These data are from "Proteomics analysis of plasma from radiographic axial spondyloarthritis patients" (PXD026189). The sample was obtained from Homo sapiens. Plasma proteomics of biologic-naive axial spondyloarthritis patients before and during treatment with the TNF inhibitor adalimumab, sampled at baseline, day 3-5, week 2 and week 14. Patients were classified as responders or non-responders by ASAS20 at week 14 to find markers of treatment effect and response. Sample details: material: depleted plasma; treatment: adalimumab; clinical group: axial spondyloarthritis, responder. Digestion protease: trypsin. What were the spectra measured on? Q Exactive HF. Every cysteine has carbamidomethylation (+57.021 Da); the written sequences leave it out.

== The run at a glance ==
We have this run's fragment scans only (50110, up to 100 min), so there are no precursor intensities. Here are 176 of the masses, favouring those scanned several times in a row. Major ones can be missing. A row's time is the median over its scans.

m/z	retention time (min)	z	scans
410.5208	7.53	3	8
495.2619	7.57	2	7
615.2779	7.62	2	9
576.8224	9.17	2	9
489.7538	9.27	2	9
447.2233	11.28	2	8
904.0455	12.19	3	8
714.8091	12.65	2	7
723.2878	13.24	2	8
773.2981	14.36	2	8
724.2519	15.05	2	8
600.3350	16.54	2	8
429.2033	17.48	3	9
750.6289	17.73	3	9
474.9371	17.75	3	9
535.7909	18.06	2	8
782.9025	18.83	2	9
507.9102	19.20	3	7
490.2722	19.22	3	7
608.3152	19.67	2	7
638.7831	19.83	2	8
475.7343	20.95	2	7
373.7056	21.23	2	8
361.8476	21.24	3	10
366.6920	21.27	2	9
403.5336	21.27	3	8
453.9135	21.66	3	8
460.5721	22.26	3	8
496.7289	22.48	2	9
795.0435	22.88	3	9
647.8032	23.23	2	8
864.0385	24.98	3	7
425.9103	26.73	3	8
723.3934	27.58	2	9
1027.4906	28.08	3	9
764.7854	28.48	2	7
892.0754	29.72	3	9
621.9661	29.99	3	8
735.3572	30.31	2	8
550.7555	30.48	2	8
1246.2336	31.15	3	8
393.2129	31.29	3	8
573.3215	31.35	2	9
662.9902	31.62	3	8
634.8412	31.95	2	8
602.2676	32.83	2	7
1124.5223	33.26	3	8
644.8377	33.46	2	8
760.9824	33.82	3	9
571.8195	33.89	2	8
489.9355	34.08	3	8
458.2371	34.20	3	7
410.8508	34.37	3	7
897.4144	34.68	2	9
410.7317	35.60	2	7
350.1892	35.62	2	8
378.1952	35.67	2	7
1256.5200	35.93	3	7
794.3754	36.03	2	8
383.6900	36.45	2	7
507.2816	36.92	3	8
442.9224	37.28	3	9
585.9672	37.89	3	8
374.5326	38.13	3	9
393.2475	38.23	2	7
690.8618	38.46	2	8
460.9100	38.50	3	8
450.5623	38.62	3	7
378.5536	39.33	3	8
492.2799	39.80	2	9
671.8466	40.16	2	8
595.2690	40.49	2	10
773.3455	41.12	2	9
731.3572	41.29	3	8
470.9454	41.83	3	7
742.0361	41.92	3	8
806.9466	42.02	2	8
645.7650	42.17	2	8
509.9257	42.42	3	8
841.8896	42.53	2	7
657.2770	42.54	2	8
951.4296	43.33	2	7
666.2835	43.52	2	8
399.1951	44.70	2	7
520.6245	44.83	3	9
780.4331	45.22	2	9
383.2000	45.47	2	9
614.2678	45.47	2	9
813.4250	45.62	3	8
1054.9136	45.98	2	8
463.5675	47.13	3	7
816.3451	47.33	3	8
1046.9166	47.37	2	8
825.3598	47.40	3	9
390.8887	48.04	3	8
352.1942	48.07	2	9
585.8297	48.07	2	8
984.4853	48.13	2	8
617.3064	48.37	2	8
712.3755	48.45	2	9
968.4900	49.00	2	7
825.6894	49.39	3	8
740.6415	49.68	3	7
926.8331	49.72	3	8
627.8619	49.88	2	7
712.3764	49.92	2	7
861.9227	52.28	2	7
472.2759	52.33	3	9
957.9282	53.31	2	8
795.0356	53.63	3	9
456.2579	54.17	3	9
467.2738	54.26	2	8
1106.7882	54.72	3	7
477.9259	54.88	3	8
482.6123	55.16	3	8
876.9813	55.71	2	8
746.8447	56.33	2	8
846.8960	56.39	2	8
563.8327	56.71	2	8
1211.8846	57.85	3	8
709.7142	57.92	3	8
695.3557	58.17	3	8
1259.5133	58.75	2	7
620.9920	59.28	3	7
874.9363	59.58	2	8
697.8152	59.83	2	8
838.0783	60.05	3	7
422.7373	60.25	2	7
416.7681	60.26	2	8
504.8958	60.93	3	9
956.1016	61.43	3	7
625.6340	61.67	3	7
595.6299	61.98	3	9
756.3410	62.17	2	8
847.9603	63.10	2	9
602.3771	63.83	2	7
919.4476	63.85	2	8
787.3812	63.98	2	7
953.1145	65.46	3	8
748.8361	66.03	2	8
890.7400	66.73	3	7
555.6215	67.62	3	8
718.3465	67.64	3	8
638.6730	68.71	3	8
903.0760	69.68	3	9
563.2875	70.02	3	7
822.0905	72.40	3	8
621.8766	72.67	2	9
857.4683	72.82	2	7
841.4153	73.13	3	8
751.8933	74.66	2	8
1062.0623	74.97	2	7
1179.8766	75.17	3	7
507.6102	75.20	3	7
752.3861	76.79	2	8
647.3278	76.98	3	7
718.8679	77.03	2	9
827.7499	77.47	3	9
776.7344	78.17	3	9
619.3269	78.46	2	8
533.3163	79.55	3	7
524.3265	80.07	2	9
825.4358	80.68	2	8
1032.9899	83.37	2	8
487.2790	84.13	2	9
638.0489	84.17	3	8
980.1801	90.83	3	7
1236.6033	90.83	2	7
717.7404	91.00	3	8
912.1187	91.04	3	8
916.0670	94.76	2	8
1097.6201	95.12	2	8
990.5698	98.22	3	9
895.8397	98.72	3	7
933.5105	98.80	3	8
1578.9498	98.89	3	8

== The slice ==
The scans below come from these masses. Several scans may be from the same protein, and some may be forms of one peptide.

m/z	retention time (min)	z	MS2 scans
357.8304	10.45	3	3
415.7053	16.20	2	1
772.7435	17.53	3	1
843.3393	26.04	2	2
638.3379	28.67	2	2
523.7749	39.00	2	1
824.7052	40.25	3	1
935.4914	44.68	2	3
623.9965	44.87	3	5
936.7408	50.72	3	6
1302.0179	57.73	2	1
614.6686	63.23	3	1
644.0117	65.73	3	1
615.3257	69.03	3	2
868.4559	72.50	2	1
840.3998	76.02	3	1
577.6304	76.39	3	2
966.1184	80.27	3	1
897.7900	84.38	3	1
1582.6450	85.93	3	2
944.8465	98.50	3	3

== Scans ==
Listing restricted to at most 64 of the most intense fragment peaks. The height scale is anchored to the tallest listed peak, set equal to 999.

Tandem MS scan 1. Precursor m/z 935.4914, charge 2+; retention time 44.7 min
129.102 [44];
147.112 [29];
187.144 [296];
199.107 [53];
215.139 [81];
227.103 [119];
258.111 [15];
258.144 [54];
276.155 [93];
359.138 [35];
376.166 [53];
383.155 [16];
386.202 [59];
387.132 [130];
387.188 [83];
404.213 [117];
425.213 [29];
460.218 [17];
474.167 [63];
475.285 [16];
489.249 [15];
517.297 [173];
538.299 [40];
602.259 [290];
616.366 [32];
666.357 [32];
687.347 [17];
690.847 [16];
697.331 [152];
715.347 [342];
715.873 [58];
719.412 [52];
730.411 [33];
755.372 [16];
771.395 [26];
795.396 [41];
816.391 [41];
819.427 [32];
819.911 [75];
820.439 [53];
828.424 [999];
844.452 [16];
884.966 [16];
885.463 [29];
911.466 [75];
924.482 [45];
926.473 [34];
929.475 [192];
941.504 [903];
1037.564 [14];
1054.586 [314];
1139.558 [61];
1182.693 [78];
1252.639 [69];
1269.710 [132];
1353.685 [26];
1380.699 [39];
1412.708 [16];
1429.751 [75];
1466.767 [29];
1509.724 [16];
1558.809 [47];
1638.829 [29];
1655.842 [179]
Best hit: TLPECSKLPNNVLQEK
Confidence: confident
Source protein: Afamin (AFM, P43652)
What each peak is:
828.424	y14 2+
941.504	y8
715.347	int(PECSKL)
1054.586	y9
187.144	a2
602.259	int(PECSK)
929.475	b8
1655.842	y14
517.297	y4
1269.710	y11
387.132	int(PEC)
227.103	int(PE)
404.213	y3
276.155	y2
387.188	y3-NH3
215.139	b2
1182.693	y10
911.466	b8-H2O
819.911	y14-NH3 2+
1429.751	y12
474.167	int(PECS)
386.202	y3-H2O
258.144	y2-H2O
199.107	int(PE-CO)
376.166	int(CSK)
924.482	y8-NH3
129.102	y1-H2O
816.391	b7
538.299	int(PNNVL)
730.411	y6
666.357	int(PNNVLQ)
616.366	y5
819.427	y14-H2O 2+
1466.767	b13
147.112	y1
425.213	int(PNNV)
885.463	y15 2+ M+1
1638.829	y14-NH3
1353.685	b12
1412.708	y12-NH3
884.966	y15 2+
844.452	y7
489.249	int(CSKL)
1037.564	y9-NH3

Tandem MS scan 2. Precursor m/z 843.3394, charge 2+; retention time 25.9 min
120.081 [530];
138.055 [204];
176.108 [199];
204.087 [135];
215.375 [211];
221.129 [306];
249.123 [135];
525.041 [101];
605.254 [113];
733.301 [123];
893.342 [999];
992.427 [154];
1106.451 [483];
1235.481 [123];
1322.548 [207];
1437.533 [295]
Best hit: FTDSENVCQERDAD
Confidence: confident
Source protein: Afamin (AFM, P43652)
What each peak is:
893.342	y7
120.081	immonium F
1106.451	y9
221.129	a2
1437.533	y12
1322.548	y11
992.427	y8
249.123	b2
733.301	y6
1235.481	y10
605.254	y5

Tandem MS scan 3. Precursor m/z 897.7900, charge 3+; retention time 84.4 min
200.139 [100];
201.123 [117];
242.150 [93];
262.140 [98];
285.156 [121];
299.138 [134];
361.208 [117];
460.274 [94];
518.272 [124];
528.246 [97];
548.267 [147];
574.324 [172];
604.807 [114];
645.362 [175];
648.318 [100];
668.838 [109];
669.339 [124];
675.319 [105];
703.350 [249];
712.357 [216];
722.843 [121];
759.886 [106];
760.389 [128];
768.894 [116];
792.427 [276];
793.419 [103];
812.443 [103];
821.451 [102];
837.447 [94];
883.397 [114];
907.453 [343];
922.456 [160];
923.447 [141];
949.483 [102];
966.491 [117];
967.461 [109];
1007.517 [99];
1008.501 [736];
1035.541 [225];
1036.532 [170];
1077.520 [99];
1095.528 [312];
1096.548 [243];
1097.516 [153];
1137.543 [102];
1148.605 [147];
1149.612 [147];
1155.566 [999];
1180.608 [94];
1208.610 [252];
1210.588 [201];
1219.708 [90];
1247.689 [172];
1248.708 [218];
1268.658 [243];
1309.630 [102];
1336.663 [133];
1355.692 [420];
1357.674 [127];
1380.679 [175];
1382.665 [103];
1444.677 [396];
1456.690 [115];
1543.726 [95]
Best hit: LKHELTDEELQSLFTN[+0.9840]FANVVDK
Confidence: confident
Source protein: Afamin (AFM, P43652)
What each peak is:
1155.566	y10
1008.501	y9
1355.692	y12
907.453	y8
1095.528	b9
792.427	y7
1208.610	b10
703.350	b12-H2O 2+
1268.658	y11
712.357	b12 2+
645.362	y6
574.324	y5
548.267	b9 2+
1336.663	b11
760.389	b13-NH3 2+
669.339	y12-H2O 2+
285.156	int(ANV)
201.123	int(SL)
966.491	b8
361.208	y3
768.894	b13 2+
604.807	b10 2+
668.838	b11 2+
759.886	b13-H2O 2+
1137.543	y10-H2O
1077.520	b9-H2O
262.140	y2
837.447	b7
460.274	y4
242.150	int(LQ)

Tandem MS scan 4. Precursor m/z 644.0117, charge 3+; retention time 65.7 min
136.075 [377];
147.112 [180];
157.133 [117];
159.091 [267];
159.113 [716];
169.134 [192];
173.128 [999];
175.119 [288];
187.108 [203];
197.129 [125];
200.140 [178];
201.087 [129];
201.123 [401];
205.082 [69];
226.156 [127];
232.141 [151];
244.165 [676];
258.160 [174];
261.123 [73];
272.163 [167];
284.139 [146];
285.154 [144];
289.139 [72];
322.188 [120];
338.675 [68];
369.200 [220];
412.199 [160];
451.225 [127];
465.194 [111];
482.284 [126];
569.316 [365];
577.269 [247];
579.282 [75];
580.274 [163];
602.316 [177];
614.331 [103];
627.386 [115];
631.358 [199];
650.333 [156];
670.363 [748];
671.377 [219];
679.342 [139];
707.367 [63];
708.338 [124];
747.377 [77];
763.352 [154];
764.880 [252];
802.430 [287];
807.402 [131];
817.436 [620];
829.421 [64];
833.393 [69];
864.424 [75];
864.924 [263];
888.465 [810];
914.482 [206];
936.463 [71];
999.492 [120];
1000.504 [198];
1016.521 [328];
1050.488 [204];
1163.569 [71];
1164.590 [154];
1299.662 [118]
Best hit: AKLGNFPWQAFTSIHGR
Confidence: probable
Source protein: Complement C1r subcomponent-like protein (C1RL, Q9NZP8)
What each peak is:
888.465	y8
670.363	y6
817.436	y7
569.316	y5
1016.521	y9
175.119	y1
159.091	immonium W
369.200	y3
914.482	b8
631.358	b6
200.140	b2
412.199	int(PWQ)
650.333	y11 2+
232.141	y2
285.154	int(LGN)
482.284	y4
1299.662	y11
614.331	b6-NH3
Likely interfering peptide: SLAELGGHLDQQVEEFR (3+), giving b2 201.123, b3 272.163, y2 322.188, y4 580.274, y5 679.342, y6 807.402, y8 1050.488, y9 1163.569

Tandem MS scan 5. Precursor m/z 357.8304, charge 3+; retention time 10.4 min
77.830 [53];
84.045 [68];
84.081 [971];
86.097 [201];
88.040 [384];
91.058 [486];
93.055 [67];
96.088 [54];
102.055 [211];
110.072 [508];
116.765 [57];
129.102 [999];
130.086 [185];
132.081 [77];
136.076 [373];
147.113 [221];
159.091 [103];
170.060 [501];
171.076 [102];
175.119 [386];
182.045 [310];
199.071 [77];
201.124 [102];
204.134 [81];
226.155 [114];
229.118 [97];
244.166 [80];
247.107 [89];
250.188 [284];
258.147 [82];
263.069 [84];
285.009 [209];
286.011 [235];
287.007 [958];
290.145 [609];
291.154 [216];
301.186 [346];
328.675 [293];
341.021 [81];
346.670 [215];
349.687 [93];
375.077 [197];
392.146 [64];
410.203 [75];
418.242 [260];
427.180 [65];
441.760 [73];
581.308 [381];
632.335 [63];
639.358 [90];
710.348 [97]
Best hit: DM[+15.9949]VEYKDR
Confidence: confident
Source protein: Afamin (AFM, P43652)
What each peak is:
84.081	immonium K-NH3
290.145	y2
175.119	y1
88.040	a1
581.308	y4
136.076	immonium Y
418.242	y3
291.154	y4 2+
346.670	y5-H2O 2+
102.055	immonium E
710.348	y5
263.069	b2
199.071	b2-CH4SO
84.045	immonium E-H2O
427.180	b4-CH4SO

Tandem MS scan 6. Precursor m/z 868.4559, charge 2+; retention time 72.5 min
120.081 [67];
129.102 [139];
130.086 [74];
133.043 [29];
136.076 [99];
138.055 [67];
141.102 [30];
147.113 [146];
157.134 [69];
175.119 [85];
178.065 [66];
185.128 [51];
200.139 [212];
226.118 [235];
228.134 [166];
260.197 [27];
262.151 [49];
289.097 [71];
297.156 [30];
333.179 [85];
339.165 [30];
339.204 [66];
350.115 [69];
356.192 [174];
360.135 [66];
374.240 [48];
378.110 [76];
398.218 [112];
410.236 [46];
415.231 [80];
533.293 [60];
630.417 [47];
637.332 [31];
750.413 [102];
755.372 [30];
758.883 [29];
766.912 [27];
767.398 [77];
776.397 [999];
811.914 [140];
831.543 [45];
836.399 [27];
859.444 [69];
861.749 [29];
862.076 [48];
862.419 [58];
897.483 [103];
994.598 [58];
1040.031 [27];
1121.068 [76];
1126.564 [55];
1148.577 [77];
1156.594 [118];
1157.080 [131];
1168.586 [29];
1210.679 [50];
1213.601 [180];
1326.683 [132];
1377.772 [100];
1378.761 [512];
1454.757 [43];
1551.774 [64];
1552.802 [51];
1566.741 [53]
Best hit: IAPQLSTEELVSLGEK with a sodium ion in place of a proton (+21.982 Da); the site is not settled
Confidence: probable
Source protein: Afamin (AFM, P43652)
What each peak is:
776.397	y14 2+
1213.601	y11
147.113	y1
811.914	y15 2+
129.102	y1-H2O
1326.683	y12
333.179	y3
767.398	y14-H2O 2+
130.086	y1-NH3
859.444	p-H2O 2+
157.134	a2
339.204	int(PQL)
1551.774	y14
533.293	y5
862.419	b8
1126.564	y10
185.128	b2
410.236	b4
1454.757	y13
297.156	int(APQ)

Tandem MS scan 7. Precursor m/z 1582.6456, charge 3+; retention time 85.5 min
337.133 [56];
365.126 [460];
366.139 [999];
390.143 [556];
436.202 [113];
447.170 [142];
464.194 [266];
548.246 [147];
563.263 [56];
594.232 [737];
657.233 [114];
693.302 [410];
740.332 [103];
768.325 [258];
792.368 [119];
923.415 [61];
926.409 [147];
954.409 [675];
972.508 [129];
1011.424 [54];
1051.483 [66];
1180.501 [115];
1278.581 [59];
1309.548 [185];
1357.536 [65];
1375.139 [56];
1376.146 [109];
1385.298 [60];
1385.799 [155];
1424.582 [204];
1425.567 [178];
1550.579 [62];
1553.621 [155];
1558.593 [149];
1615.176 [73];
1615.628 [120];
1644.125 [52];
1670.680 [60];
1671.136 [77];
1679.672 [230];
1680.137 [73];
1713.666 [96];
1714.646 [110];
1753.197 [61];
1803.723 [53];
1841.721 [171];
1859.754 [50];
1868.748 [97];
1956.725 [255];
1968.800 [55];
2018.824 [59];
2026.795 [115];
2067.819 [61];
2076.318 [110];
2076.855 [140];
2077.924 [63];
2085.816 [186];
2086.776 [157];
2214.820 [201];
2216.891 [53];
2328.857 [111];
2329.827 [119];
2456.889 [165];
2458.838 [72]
Best hit: DTWVEHWPEEDECQDEENQKQ[+0.9840]CQDLGAFTESMVVFGCPN via the M+1 peak
Confidence: probable
Source protein: Complement C3 (C3, P01024)
What each peak is:
594.232	y5
954.409	b7
390.143	y3
365.126	int(FGC)
693.302	y6
464.194	int(VFGC)
768.325	b6
1956.725	b15
1679.672	b27 2+
1424.582	b11
2214.820	b17
2085.816	b16
1309.548	b10
1841.721	b14
2456.889	b19
1553.621	b12
926.409	a7
447.170	y4
1615.628	b25 2+
792.368	y7
2026.795	b33 2+
1180.501	b9
2328.857	b18
2076.318	b34 2+
740.332	a6
1713.666	b13
1671.136	b27-NH3 2+
1051.483	b8
1357.536	b21 2+
1550.579	b24-NH3 2+
1753.197	b28 2+
2067.819	b34-NH3 2+
923.415	y8
1670.680	b27-H2O 2+
1968.800	b32-NH3 2+
1803.723	b29 2+
1644.125	b26 2+
1859.754	b30-NH3 2+

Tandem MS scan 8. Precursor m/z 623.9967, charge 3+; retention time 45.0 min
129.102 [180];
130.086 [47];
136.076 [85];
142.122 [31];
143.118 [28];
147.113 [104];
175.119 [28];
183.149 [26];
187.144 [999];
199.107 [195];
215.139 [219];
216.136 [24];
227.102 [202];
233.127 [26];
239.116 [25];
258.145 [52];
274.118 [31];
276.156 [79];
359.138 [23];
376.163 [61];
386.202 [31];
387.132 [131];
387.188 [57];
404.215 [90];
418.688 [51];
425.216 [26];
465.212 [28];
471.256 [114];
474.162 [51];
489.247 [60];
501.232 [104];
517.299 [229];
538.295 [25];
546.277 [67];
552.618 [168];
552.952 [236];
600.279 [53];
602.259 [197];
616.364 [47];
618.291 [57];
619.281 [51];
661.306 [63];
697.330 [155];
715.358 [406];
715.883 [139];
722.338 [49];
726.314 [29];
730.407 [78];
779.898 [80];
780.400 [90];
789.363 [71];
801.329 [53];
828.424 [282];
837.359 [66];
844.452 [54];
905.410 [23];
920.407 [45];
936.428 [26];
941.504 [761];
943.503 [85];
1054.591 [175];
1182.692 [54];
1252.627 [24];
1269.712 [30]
The same neutral mass as scan 1, in a different charge state and at about the same time. Recurring here: scan 1's y5, y6, y7, y8, y9, y10, y11 and y14 2+.
Best hit: TLPECSKLPNNVLQEK
Confidence: confident
Source protein: Afamin (AFM, P43652)
What each peak is:
187.144	a2
941.504	y8
828.424	y14 2+
552.952	y14 3+ M+1
517.299	y4
215.139	b2
227.102	int(PE)
602.259	int(PECSK)
199.107	int(PE-CO)
129.102	y1-H2O
1054.591	y9
552.618	y14 3+
387.132	int(PEC)
471.256	y8 2+
147.113	y1
780.400	y13 2+ M+1
404.215	y3
779.898	y13 2+
276.156	y2
730.407	y6
376.163	int(CSK)
489.247	int(CSKL)
387.188	y3-NH3
844.452	y7
1182.692	y10
258.145	y2-H2O
474.162	int(PECS)
616.364	y5
130.086	y1-NH3
386.202	y3-H2O
1269.712	y11
425.216	int(PNNV)
538.295	int(PNNVL)
216.136	int(SK)

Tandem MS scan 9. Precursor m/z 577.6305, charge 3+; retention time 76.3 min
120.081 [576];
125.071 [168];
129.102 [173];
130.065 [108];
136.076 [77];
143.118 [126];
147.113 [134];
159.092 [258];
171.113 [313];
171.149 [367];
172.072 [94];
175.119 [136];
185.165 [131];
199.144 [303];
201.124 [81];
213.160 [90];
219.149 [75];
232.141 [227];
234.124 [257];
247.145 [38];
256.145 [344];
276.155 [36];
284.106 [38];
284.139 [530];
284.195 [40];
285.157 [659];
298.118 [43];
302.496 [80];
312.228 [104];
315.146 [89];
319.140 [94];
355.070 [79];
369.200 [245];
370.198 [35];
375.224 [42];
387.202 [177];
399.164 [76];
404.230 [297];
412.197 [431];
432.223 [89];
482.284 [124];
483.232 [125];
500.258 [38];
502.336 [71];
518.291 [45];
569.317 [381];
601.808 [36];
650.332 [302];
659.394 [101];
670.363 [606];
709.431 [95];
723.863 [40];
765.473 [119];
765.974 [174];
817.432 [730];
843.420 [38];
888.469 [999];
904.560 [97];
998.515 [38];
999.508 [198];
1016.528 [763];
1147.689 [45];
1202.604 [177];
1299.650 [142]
Against scan 4, the neutral mass is about 199.14 Da lighter. Recurring here: that scan's y4, y5, y6, y7, y8, y9, y11 and y11 2+. Moved by the same mass: scan 4's b6 to 432.223 (b4 here).
Best hit: LGNFPWQAFTSIHGR
Confidence: confident
Source protein: Complement C1r subcomponent-like protein (C1RL, Q9NZP8)
What each peak is:
888.469	y8
1016.528	y9
817.432	y7
285.157	b3
670.363	y6
120.081	immonium F
284.139	int(PW)
412.197	int(PWQ)
569.317	y5
256.145	int(PW-CO)
171.113	b2
650.332	y11 2+
404.230	a4
159.092	immonium W
369.200	y3
232.141	y2
999.508	y9-NH3
1202.604	y10
1299.650	y11
175.119	y1
143.118	a2
483.232	int(PWQA)
482.284	y4
319.140	int(GNF)
172.072	int(GN)
315.146	int(WQ)
432.223	b4
201.124	int(SI)
723.863	y12 2+
998.515	y9-H2O
500.258	y9-NH3 2+
843.420	b7
276.155	y5-H2O 2+
601.808	y10 2+

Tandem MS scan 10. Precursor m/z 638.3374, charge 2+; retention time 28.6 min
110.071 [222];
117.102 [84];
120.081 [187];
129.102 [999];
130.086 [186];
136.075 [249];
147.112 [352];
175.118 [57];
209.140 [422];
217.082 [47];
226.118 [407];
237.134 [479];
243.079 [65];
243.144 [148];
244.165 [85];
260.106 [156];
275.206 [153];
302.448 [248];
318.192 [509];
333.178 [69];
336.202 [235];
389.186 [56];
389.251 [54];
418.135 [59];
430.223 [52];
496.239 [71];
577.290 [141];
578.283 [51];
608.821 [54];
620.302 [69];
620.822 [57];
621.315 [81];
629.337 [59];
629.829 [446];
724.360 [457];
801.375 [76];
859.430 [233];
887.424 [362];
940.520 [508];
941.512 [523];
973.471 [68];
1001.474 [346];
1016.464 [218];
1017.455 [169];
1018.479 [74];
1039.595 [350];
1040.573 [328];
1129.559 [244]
Best hit: RLCFFYNKK
Confidence: confident
Source protein: Afamin (AFM, P43652)
What each peak is:
129.102	y1-H2O
724.360	b5
629.829	p-NH3 2+
887.424	b6
147.112	y1
1001.474	b7
136.075	immonium Y
1129.559	b8
859.430	a6
120.081	immonium F
130.086	y1-NH3
275.206	y2
577.290	b4
973.471	a7
629.337	p-H2O 2+
389.251	y3
430.223	b3

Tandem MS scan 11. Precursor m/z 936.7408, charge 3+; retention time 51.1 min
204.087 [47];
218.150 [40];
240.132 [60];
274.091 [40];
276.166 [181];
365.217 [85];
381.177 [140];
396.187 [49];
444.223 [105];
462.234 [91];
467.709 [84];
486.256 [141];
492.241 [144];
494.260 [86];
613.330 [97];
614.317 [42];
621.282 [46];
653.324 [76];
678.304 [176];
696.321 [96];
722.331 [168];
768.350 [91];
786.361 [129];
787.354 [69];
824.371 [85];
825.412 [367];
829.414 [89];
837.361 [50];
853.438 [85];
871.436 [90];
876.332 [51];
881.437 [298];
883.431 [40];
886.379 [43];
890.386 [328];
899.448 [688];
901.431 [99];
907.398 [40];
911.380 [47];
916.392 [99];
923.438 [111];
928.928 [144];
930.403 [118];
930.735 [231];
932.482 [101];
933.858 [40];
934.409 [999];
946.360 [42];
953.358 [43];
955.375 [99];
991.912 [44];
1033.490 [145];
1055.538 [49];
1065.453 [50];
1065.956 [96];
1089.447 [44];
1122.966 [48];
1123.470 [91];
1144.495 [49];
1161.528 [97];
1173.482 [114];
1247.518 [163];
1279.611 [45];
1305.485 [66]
Best hit: EGKFTDSEN[+0.9840]VCQERDADPDTFFAK via the M+1 peak
Confidence: likely
Other candidates: EGKFTDSENVCQ[+0.9840]ERDADPDTFFAK via the M+1 peak (unlikely)
Source protein: Afamin (AFM, P43652)
What each peak is (top candidate):
825.412	y7
930.735	p-NH3 3+
678.304	b6
492.241	int(KFTD)
930.403	p-H2O 3+
1173.482	y20 2+
444.223	b4-H2O
613.330	y5
1065.956	y18 2+ M+1
1123.470	y19 2+ M+1
462.234	b4
365.217	y3
1065.453	y18 2+
396.187	int(TFF)
1122.966	y19 2+
1089.447	b19-NH3 2+
991.912	b17 2+
218.150	y2

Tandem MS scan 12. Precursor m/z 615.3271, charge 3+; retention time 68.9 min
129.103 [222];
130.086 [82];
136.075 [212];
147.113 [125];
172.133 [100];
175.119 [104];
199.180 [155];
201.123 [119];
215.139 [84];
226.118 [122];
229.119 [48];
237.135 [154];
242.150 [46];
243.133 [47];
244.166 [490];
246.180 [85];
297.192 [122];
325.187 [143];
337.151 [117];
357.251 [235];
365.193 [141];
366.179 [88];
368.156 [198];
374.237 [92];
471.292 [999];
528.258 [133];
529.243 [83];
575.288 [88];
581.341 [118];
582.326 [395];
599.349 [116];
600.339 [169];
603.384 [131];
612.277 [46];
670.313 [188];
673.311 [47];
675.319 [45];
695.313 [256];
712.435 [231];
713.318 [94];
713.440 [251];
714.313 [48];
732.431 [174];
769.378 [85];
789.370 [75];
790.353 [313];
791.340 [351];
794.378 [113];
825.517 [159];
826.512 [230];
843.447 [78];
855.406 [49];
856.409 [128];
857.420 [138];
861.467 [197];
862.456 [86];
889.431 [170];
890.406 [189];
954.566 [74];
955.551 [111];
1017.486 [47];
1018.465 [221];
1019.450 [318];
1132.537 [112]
Best hit: VHQYFN[+0.9840]VELIQPGAVK via the M+1 peak
Confidence: possible
Other candidates: VHQ[+0.9840]YFN[+0.9840]VELIQPGAVK (unlikely)
Source protein: Complement C3 (C3, P01024), if the peptide is right
What each peak is (top candidate):
471.292	y5
582.326	y6-NH3
790.353	b6
713.440	y7 M+1
712.435	y7
129.103	y1-H2O
1018.465	b8
136.075	immonium Y
889.431	b7
825.517	y8
237.135	b2
325.187	int(PGAV)
365.193	b3
528.258	b4
147.113	y1
226.118	int(PGA)
599.349	y6
374.237	y4
246.180	y2
130.086	y1-NH3
954.566	y9
675.319	b5

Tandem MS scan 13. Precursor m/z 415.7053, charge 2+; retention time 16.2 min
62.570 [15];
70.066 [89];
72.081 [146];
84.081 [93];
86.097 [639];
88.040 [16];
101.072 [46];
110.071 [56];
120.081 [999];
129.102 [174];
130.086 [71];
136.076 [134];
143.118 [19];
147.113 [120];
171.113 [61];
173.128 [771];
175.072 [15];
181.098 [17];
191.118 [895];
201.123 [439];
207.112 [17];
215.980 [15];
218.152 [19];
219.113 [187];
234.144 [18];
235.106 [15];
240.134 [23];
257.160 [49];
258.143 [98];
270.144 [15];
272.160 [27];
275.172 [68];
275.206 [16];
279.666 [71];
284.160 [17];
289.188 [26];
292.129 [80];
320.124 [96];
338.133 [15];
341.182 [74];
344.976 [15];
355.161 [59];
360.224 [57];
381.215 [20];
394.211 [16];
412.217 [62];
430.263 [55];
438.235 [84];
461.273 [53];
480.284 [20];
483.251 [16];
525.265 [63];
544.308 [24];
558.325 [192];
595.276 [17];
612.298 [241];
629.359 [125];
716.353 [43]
Best hit: AFSSYQK
Confidence: confident
Source protein: Afamin (AFM, P43652)
What each peak is:
120.081	immonium F
191.118	a2
612.298	y5
219.113	b2
129.102	y1-H2O
136.076	immonium Y
147.113	y1
258.143	y2-NH3
320.124	int(SSY-H2O)
84.081	immonium K-NH3
438.235	y3
292.129	int(YQ)
130.086	y1-NH3
275.172	y2
525.265	y4
257.160	y2-H2O
101.072	immonium Q
207.112	int(FS-CO)
595.276	y5-NH3
338.133	int(SSY)
175.072	int(SS)
235.106	int(FS)
Likely interfering peptide: SLAPTAAAK (2+), giving b2 201.123, y2 218.152, b3 272.160, y3 289.188, y4 360.224, y5 461.273, y6 558.325, y7 629.359

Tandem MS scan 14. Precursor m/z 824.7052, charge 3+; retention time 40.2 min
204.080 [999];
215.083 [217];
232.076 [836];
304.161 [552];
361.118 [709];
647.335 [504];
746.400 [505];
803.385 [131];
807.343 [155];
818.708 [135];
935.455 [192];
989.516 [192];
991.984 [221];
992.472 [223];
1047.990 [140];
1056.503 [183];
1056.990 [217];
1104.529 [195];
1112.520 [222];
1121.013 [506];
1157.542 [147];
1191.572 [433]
Best hit: CAEENCFIQ[+0.9840]KSDDKVTLEER
Confidence: possible
Other candidates: CAEEN[+0.9840]CFIQKSDDKVTLEER (possible)
Source protein: Complement C3 (C3, P01024)
What each peak is (top candidate):
204.080	a2
232.076	b2
361.118	b3
304.161	y2
1121.013	y18 2+
746.400	y6
647.335	y5
1191.572	y10
1112.520	y18-NH3 2+
991.984	y16 2+
989.516	y8
1056.503	y17 2+
1047.990	y17-NH3 2+
818.708	p-H2O 3+

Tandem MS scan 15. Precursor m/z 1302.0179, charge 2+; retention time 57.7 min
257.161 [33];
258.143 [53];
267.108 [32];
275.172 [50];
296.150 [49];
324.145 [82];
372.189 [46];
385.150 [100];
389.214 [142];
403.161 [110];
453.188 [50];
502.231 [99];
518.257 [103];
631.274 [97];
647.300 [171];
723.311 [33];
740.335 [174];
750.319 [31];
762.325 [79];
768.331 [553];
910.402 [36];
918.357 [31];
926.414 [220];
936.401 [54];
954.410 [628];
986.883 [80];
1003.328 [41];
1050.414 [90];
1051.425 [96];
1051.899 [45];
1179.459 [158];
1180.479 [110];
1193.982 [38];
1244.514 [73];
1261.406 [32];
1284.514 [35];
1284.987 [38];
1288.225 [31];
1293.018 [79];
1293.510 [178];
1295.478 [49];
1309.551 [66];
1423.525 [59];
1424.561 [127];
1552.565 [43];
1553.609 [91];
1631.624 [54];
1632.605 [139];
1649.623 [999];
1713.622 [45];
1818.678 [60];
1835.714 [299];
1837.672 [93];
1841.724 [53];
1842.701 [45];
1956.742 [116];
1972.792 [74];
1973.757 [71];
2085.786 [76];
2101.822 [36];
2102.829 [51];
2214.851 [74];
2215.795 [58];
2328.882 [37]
Best hit: DTWVEHWPEEDECQDEENQK
Confidence: confident
Source protein: Complement C3 (C3, P01024)
What each peak is:
1649.623	y13
954.410	b7
768.331	b6
1835.714	y14
926.414	a7
1293.510	p-NH3 2+
740.335	a6
647.300	y5
1179.459	y9
389.214	y3
1632.605	y13-NH3
1424.561	b11
1956.742	b15
403.161	b3
518.257	y4
385.150	b3-H2O
502.231	b4
631.274	b5
1051.425	y8 M+1
1553.609	b12
1050.414	y8
324.145	int(HW)
986.883	y15 2+
1293.018	p-H2O 2+
762.325	y6
2085.786	b16
2214.851	b17
1972.792	y15
1244.514	y19 2+
1309.551	b10
1818.678	y14-NH3
1423.525	y11
1631.624	y13-H2O
936.401	b7-H2O
258.143	y2-NH3
1841.724	b14
2102.829	y16 M+1
275.172	y2
453.188	int(EHW)
296.150	int(HW-CO)
372.189	y3-NH3
1713.622	b13
1552.565	y12
1193.982	y18 2+
2328.882	b18
2101.822	y16
257.161	y2-H2O
267.108	int(EH)
918.357	y14 2+
750.319	b6-H2O

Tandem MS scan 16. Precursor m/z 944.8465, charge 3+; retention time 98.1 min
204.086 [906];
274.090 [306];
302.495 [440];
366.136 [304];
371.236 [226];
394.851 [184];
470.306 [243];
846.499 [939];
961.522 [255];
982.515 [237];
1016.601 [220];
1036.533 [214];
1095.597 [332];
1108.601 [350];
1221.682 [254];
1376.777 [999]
Best hit: unknown

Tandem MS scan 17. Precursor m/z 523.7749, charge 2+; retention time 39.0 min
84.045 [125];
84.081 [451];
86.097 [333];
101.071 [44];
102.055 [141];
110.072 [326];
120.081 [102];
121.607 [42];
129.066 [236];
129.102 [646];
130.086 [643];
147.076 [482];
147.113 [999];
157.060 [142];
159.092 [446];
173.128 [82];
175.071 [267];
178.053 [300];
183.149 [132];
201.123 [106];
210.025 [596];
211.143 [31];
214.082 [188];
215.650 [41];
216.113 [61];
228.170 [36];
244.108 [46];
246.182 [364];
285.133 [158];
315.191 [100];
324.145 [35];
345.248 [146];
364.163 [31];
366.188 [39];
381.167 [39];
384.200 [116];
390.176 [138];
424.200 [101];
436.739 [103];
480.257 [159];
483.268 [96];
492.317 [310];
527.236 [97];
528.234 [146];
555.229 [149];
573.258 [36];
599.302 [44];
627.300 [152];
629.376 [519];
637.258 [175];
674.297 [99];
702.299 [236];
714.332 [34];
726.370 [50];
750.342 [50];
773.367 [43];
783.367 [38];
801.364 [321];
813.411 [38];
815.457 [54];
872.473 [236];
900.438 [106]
Best hit: SSGWHFVVK
Confidence: confident
Source protein: Complement component C7 (C7, P10643)
What each peak is:
147.113	y1
129.102	y1-H2O
130.086	y1-NH3
629.376	y5
147.076	a2
84.081	immonium K-NH3
159.092	immonium W
246.182	y2
110.072	immonium H
801.364	b7
492.317	y4
175.071	b2
872.473	y7
702.299	b6
214.082	b3-H2O
480.257	y8 2+
285.133	int(HF)
555.229	b5
345.248	y3
528.234	int(GWHF)
157.060	b2-H2O
384.200	int(HFV)
900.438	b8
436.739	y7 2+
120.081	immonium F
315.191	y5 2+
527.236	a5
483.268	int(HFVV)
216.113	int(GW-CO)
815.457	y6
244.108	int(GW)
773.367	a7
381.167	int(GWH)
783.367	b7-H2O
228.170	y2-H2O
324.145	int(WH)

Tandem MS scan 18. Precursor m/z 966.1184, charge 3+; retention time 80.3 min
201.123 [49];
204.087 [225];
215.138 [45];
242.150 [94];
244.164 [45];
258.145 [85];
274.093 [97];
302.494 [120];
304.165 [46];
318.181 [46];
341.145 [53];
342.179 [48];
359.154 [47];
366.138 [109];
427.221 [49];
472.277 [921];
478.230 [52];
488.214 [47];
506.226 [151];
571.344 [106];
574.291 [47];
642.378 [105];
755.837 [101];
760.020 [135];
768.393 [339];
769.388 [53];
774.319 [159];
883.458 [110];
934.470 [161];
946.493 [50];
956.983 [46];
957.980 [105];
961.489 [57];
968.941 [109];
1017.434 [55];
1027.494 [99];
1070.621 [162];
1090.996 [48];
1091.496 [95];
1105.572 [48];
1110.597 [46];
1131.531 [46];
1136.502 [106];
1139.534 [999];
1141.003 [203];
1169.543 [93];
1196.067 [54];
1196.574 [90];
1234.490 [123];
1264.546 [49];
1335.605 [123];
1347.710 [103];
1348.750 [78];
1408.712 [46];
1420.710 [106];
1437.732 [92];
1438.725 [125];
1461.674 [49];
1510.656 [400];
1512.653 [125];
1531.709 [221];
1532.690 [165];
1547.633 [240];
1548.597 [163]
Best hit: SDVGFLPPFPTLDPEEKCQAYESNR
Confidence: probable
Source protein: Afamin (AFM, P43652)
What each peak is:
1139.534	y19 2+
1510.656	y12
506.226	b5
968.941	y16 2+
755.837	y12 2+
1091.496	y18 2+ M+1
1196.574	b21 2+
1196.067	y20 2+
341.145	b4-H2O
478.230	a5
427.221	int(PTLD)
1090.996	y18 2+
342.179	int(PPF)
359.154	b4
488.214	b5-H2O
318.181	int(GFL)
304.165	int(VGF)

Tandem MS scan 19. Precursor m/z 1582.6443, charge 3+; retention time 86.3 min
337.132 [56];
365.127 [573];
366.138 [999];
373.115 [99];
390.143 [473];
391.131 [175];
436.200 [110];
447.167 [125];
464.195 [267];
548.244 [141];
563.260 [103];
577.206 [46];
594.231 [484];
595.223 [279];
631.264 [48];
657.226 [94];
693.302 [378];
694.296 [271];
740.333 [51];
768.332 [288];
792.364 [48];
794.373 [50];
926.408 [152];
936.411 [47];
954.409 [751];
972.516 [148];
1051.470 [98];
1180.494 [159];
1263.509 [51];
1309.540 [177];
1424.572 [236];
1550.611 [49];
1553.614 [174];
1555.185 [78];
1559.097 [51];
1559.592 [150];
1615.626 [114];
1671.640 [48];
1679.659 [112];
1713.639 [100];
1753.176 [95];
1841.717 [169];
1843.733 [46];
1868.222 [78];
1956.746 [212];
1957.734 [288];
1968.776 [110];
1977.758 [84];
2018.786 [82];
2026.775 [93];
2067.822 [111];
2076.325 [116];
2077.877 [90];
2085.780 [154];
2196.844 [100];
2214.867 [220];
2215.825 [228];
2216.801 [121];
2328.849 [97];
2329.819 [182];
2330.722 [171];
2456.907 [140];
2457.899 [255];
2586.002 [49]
Best hit: DTWVEHWPEEDECQDEEN[+0.9840]QKQCQDLGAFTESMVVFGCPN via the M+1 peak
Confidence: probable
Source protein: Complement C3 (C3, P01024)
What each peak is:
954.409	b7
365.127	int(FGC)
594.231	y5
390.143	y3
693.302	y6
768.332	b6
1957.734	b15 M+1
464.195	int(VFGC)
2457.899	b19
1424.572	b11
1956.746	b15
2329.819	b18
1309.540	b10
1553.614	b12
1841.717	b14
1180.494	b9
2085.780	b16
926.408	a7
1559.592	b24 2+ M+1
447.167	y4
2076.325	b34 2+
1615.626	b25 2+
1679.659	b27 2+
2067.822	b34-NH3 2+
1968.776	b32-NH3 2+
2196.844	b17-H2O
1713.639	b13
373.115	y3-NH3
1051.470	b8
1753.176	b28 2+
2026.775	b33 2+
1868.222	b30 2+
1559.097	b24 2+
740.333	a6
2586.002	b20
631.264	b5
792.364	y7
936.411	b7-H2O
577.206	y5-NH3

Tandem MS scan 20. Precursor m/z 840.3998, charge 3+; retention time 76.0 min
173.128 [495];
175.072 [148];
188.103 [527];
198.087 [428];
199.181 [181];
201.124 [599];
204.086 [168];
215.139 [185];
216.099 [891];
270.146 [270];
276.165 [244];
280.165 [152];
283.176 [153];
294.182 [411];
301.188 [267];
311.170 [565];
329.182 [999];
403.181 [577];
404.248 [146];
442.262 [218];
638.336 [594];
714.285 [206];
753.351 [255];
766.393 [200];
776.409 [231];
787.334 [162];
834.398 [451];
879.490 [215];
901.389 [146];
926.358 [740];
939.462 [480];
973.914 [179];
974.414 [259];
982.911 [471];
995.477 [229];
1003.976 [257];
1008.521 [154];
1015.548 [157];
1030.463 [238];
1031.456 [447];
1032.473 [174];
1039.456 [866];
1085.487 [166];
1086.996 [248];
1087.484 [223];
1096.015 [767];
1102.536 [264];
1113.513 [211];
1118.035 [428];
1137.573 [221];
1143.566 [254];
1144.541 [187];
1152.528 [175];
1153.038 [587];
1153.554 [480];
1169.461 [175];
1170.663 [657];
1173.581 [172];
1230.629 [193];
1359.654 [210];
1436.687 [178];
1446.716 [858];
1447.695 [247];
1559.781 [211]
Best hit: NTLIIYLDKVSHSEDDCLAFK and a calcium ion in place of two protons (+37.947 Da), position not fixed by the fragments
Confidence: possible
Source protein: Complement C3 (C3, P01024), if the peptide is right
What each peak is:
329.182	b3
216.099	b2
1039.456	y17 2+
1096.015	y18 2+
638.336	y5
311.170	b3-H2O
188.103	a2
982.911	y16 2+
834.398	p-H2O 3+
198.087	b2-H2O
294.182	y2
301.188	a3
974.414	y16-NH3 2+
753.351	y6
1143.566	y19-H2O 2+
1086.996	y18-H2O 2+
1030.463	y17-H2O 2+
1087.484	y18-NH3 2+
442.262	b4
1113.513	b19 2+
714.285	y12-H2O 2+
215.139	int(TL)
973.914	y16-H2O 2+
1152.528	y19 2+
787.334	y13 2+
901.389	y15 2+

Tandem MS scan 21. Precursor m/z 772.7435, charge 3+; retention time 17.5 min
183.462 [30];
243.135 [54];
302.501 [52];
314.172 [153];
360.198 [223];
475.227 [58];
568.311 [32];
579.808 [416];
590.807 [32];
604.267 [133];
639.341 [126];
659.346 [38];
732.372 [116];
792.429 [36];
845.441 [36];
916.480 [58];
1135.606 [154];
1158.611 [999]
Best hit: unassigned

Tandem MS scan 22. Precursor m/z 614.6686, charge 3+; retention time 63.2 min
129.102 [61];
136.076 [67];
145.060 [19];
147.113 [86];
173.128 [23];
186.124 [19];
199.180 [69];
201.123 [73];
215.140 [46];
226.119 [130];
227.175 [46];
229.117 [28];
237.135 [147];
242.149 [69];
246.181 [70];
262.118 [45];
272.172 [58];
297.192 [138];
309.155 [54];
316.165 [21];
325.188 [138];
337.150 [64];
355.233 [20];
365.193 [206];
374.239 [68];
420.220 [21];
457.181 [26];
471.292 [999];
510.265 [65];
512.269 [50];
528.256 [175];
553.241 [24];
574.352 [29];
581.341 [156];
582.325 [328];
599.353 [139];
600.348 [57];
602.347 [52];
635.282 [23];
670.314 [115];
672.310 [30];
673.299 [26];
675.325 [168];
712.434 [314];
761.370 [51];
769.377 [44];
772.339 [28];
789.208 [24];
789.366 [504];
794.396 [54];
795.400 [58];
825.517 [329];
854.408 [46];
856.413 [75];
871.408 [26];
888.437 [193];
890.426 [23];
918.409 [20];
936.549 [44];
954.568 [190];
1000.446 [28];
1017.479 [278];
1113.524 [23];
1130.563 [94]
Best hit: VHQYFNVELIQPGAVK
Confidence: confident
Source protein: Complement C3 (C3, P01024)
What each peak is:
471.292	y5
789.366	b6
825.517	y8
582.325	y6-NH3
712.434	y7
1017.479	b8
365.193	b3
888.437	b7
954.568	y9
528.256	b4
675.325	b5
237.135	b2
599.353	y6
325.188	int(PGAV)
226.119	int(QP)
1130.563	b9
147.113	y1
201.123	int(VE-CO)
246.181	y2
199.180	int(LI-CO)
242.149	int(IQ)
374.239	y4
136.076	immonium Y
129.102	y1-H2O
761.370	a6
227.175	int(LI)
262.118	int(FN)
936.549	y9-H2O
772.339	b6-NH3
1000.446	b8-NH3
229.117	int(VE)
871.408	b7-NH3
553.241	int(QYFN)
355.233	int(LIQ)

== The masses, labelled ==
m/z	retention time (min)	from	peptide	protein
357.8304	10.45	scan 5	DM[+15.9949]VEYKDR	AFM
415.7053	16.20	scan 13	AFSSYQK	AFM
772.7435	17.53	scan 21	unlabelled	-
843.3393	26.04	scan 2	FTDSENVCQERDAD	AFM
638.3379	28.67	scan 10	RLCFFYNKK	AFM
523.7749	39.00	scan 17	SSGWHFVVK	C7
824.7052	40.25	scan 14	CAEENCFIQ[+0.9840]KSDDKVTLEER (site uncertain)	C3
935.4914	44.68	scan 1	TLPECSKLPNNVLQEK	AFM
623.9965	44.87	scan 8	TLPECSKLPNNVLQEK	AFM
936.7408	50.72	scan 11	EGKFTDSEN[+0.9840]VCQERDADPDTFFAK via the M+1 peak (uncertain)	AFM
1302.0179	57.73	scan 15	DTWVEHWPEEDECQDEENQK	C3
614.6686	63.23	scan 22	VHQYFNVELIQPGAVK	C3
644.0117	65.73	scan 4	AKLGNFPWQAFTSIHGR	C1RL
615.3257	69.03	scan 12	VHQYFN[+0.9840]VELIQPGAVK via the M+1 peak (only a guess)	C3, if the peptide is right
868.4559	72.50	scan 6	IAPQLSTEELVSLGEK with a sodium ion in place of a proton (+21.982 Da); the site is not settled	AFM
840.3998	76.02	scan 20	NTLIIYLDKVSHSEDDCLAFK, carrying a calcium ion in place of two protons (+37.947 Da) at an undetermined site (only a guess)	C3, if the peptide is right
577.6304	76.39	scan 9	LGNFPWQAFTSIHGR	C1RL
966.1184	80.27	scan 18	SDVGFLPPFPTLDPEEKCQAYESNR	AFM
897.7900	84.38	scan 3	LKHELTDEELQSLFTN[+0.9840]FANVVDK	AFM
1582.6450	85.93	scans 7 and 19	DTWVEHWPEEDECQDEENQKQ[+0.9840]CQDLGAFTESMVVFGCPN via the M+1 peak	C3
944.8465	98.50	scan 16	unlabelled	-

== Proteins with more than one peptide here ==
- Scans 1, 2, 3, 5, 6, 8, 10, 11, 13 and 18: 9 peptides of Afamin (AFM, P43652). These scans cover residues 69-76, 82-97, 122-155, 215-221, 330-353, 438-453 and 557-579 of its 599 residues.
- Scans 4 and 9: 2 peptides of Complement C1r subcomponent-like protein (C1RL, Q9NZP8). These scans cover residues 251-267 of its 487 residues.
- Scans 7, 14, 15, 19 and 22: 4 peptides of Complement C3 (C3, P01024). These scans cover residues 1463-1478, 1513-1532 and 1625-1663 of its 1663 residues. Scans 12 and 20 may belong here too.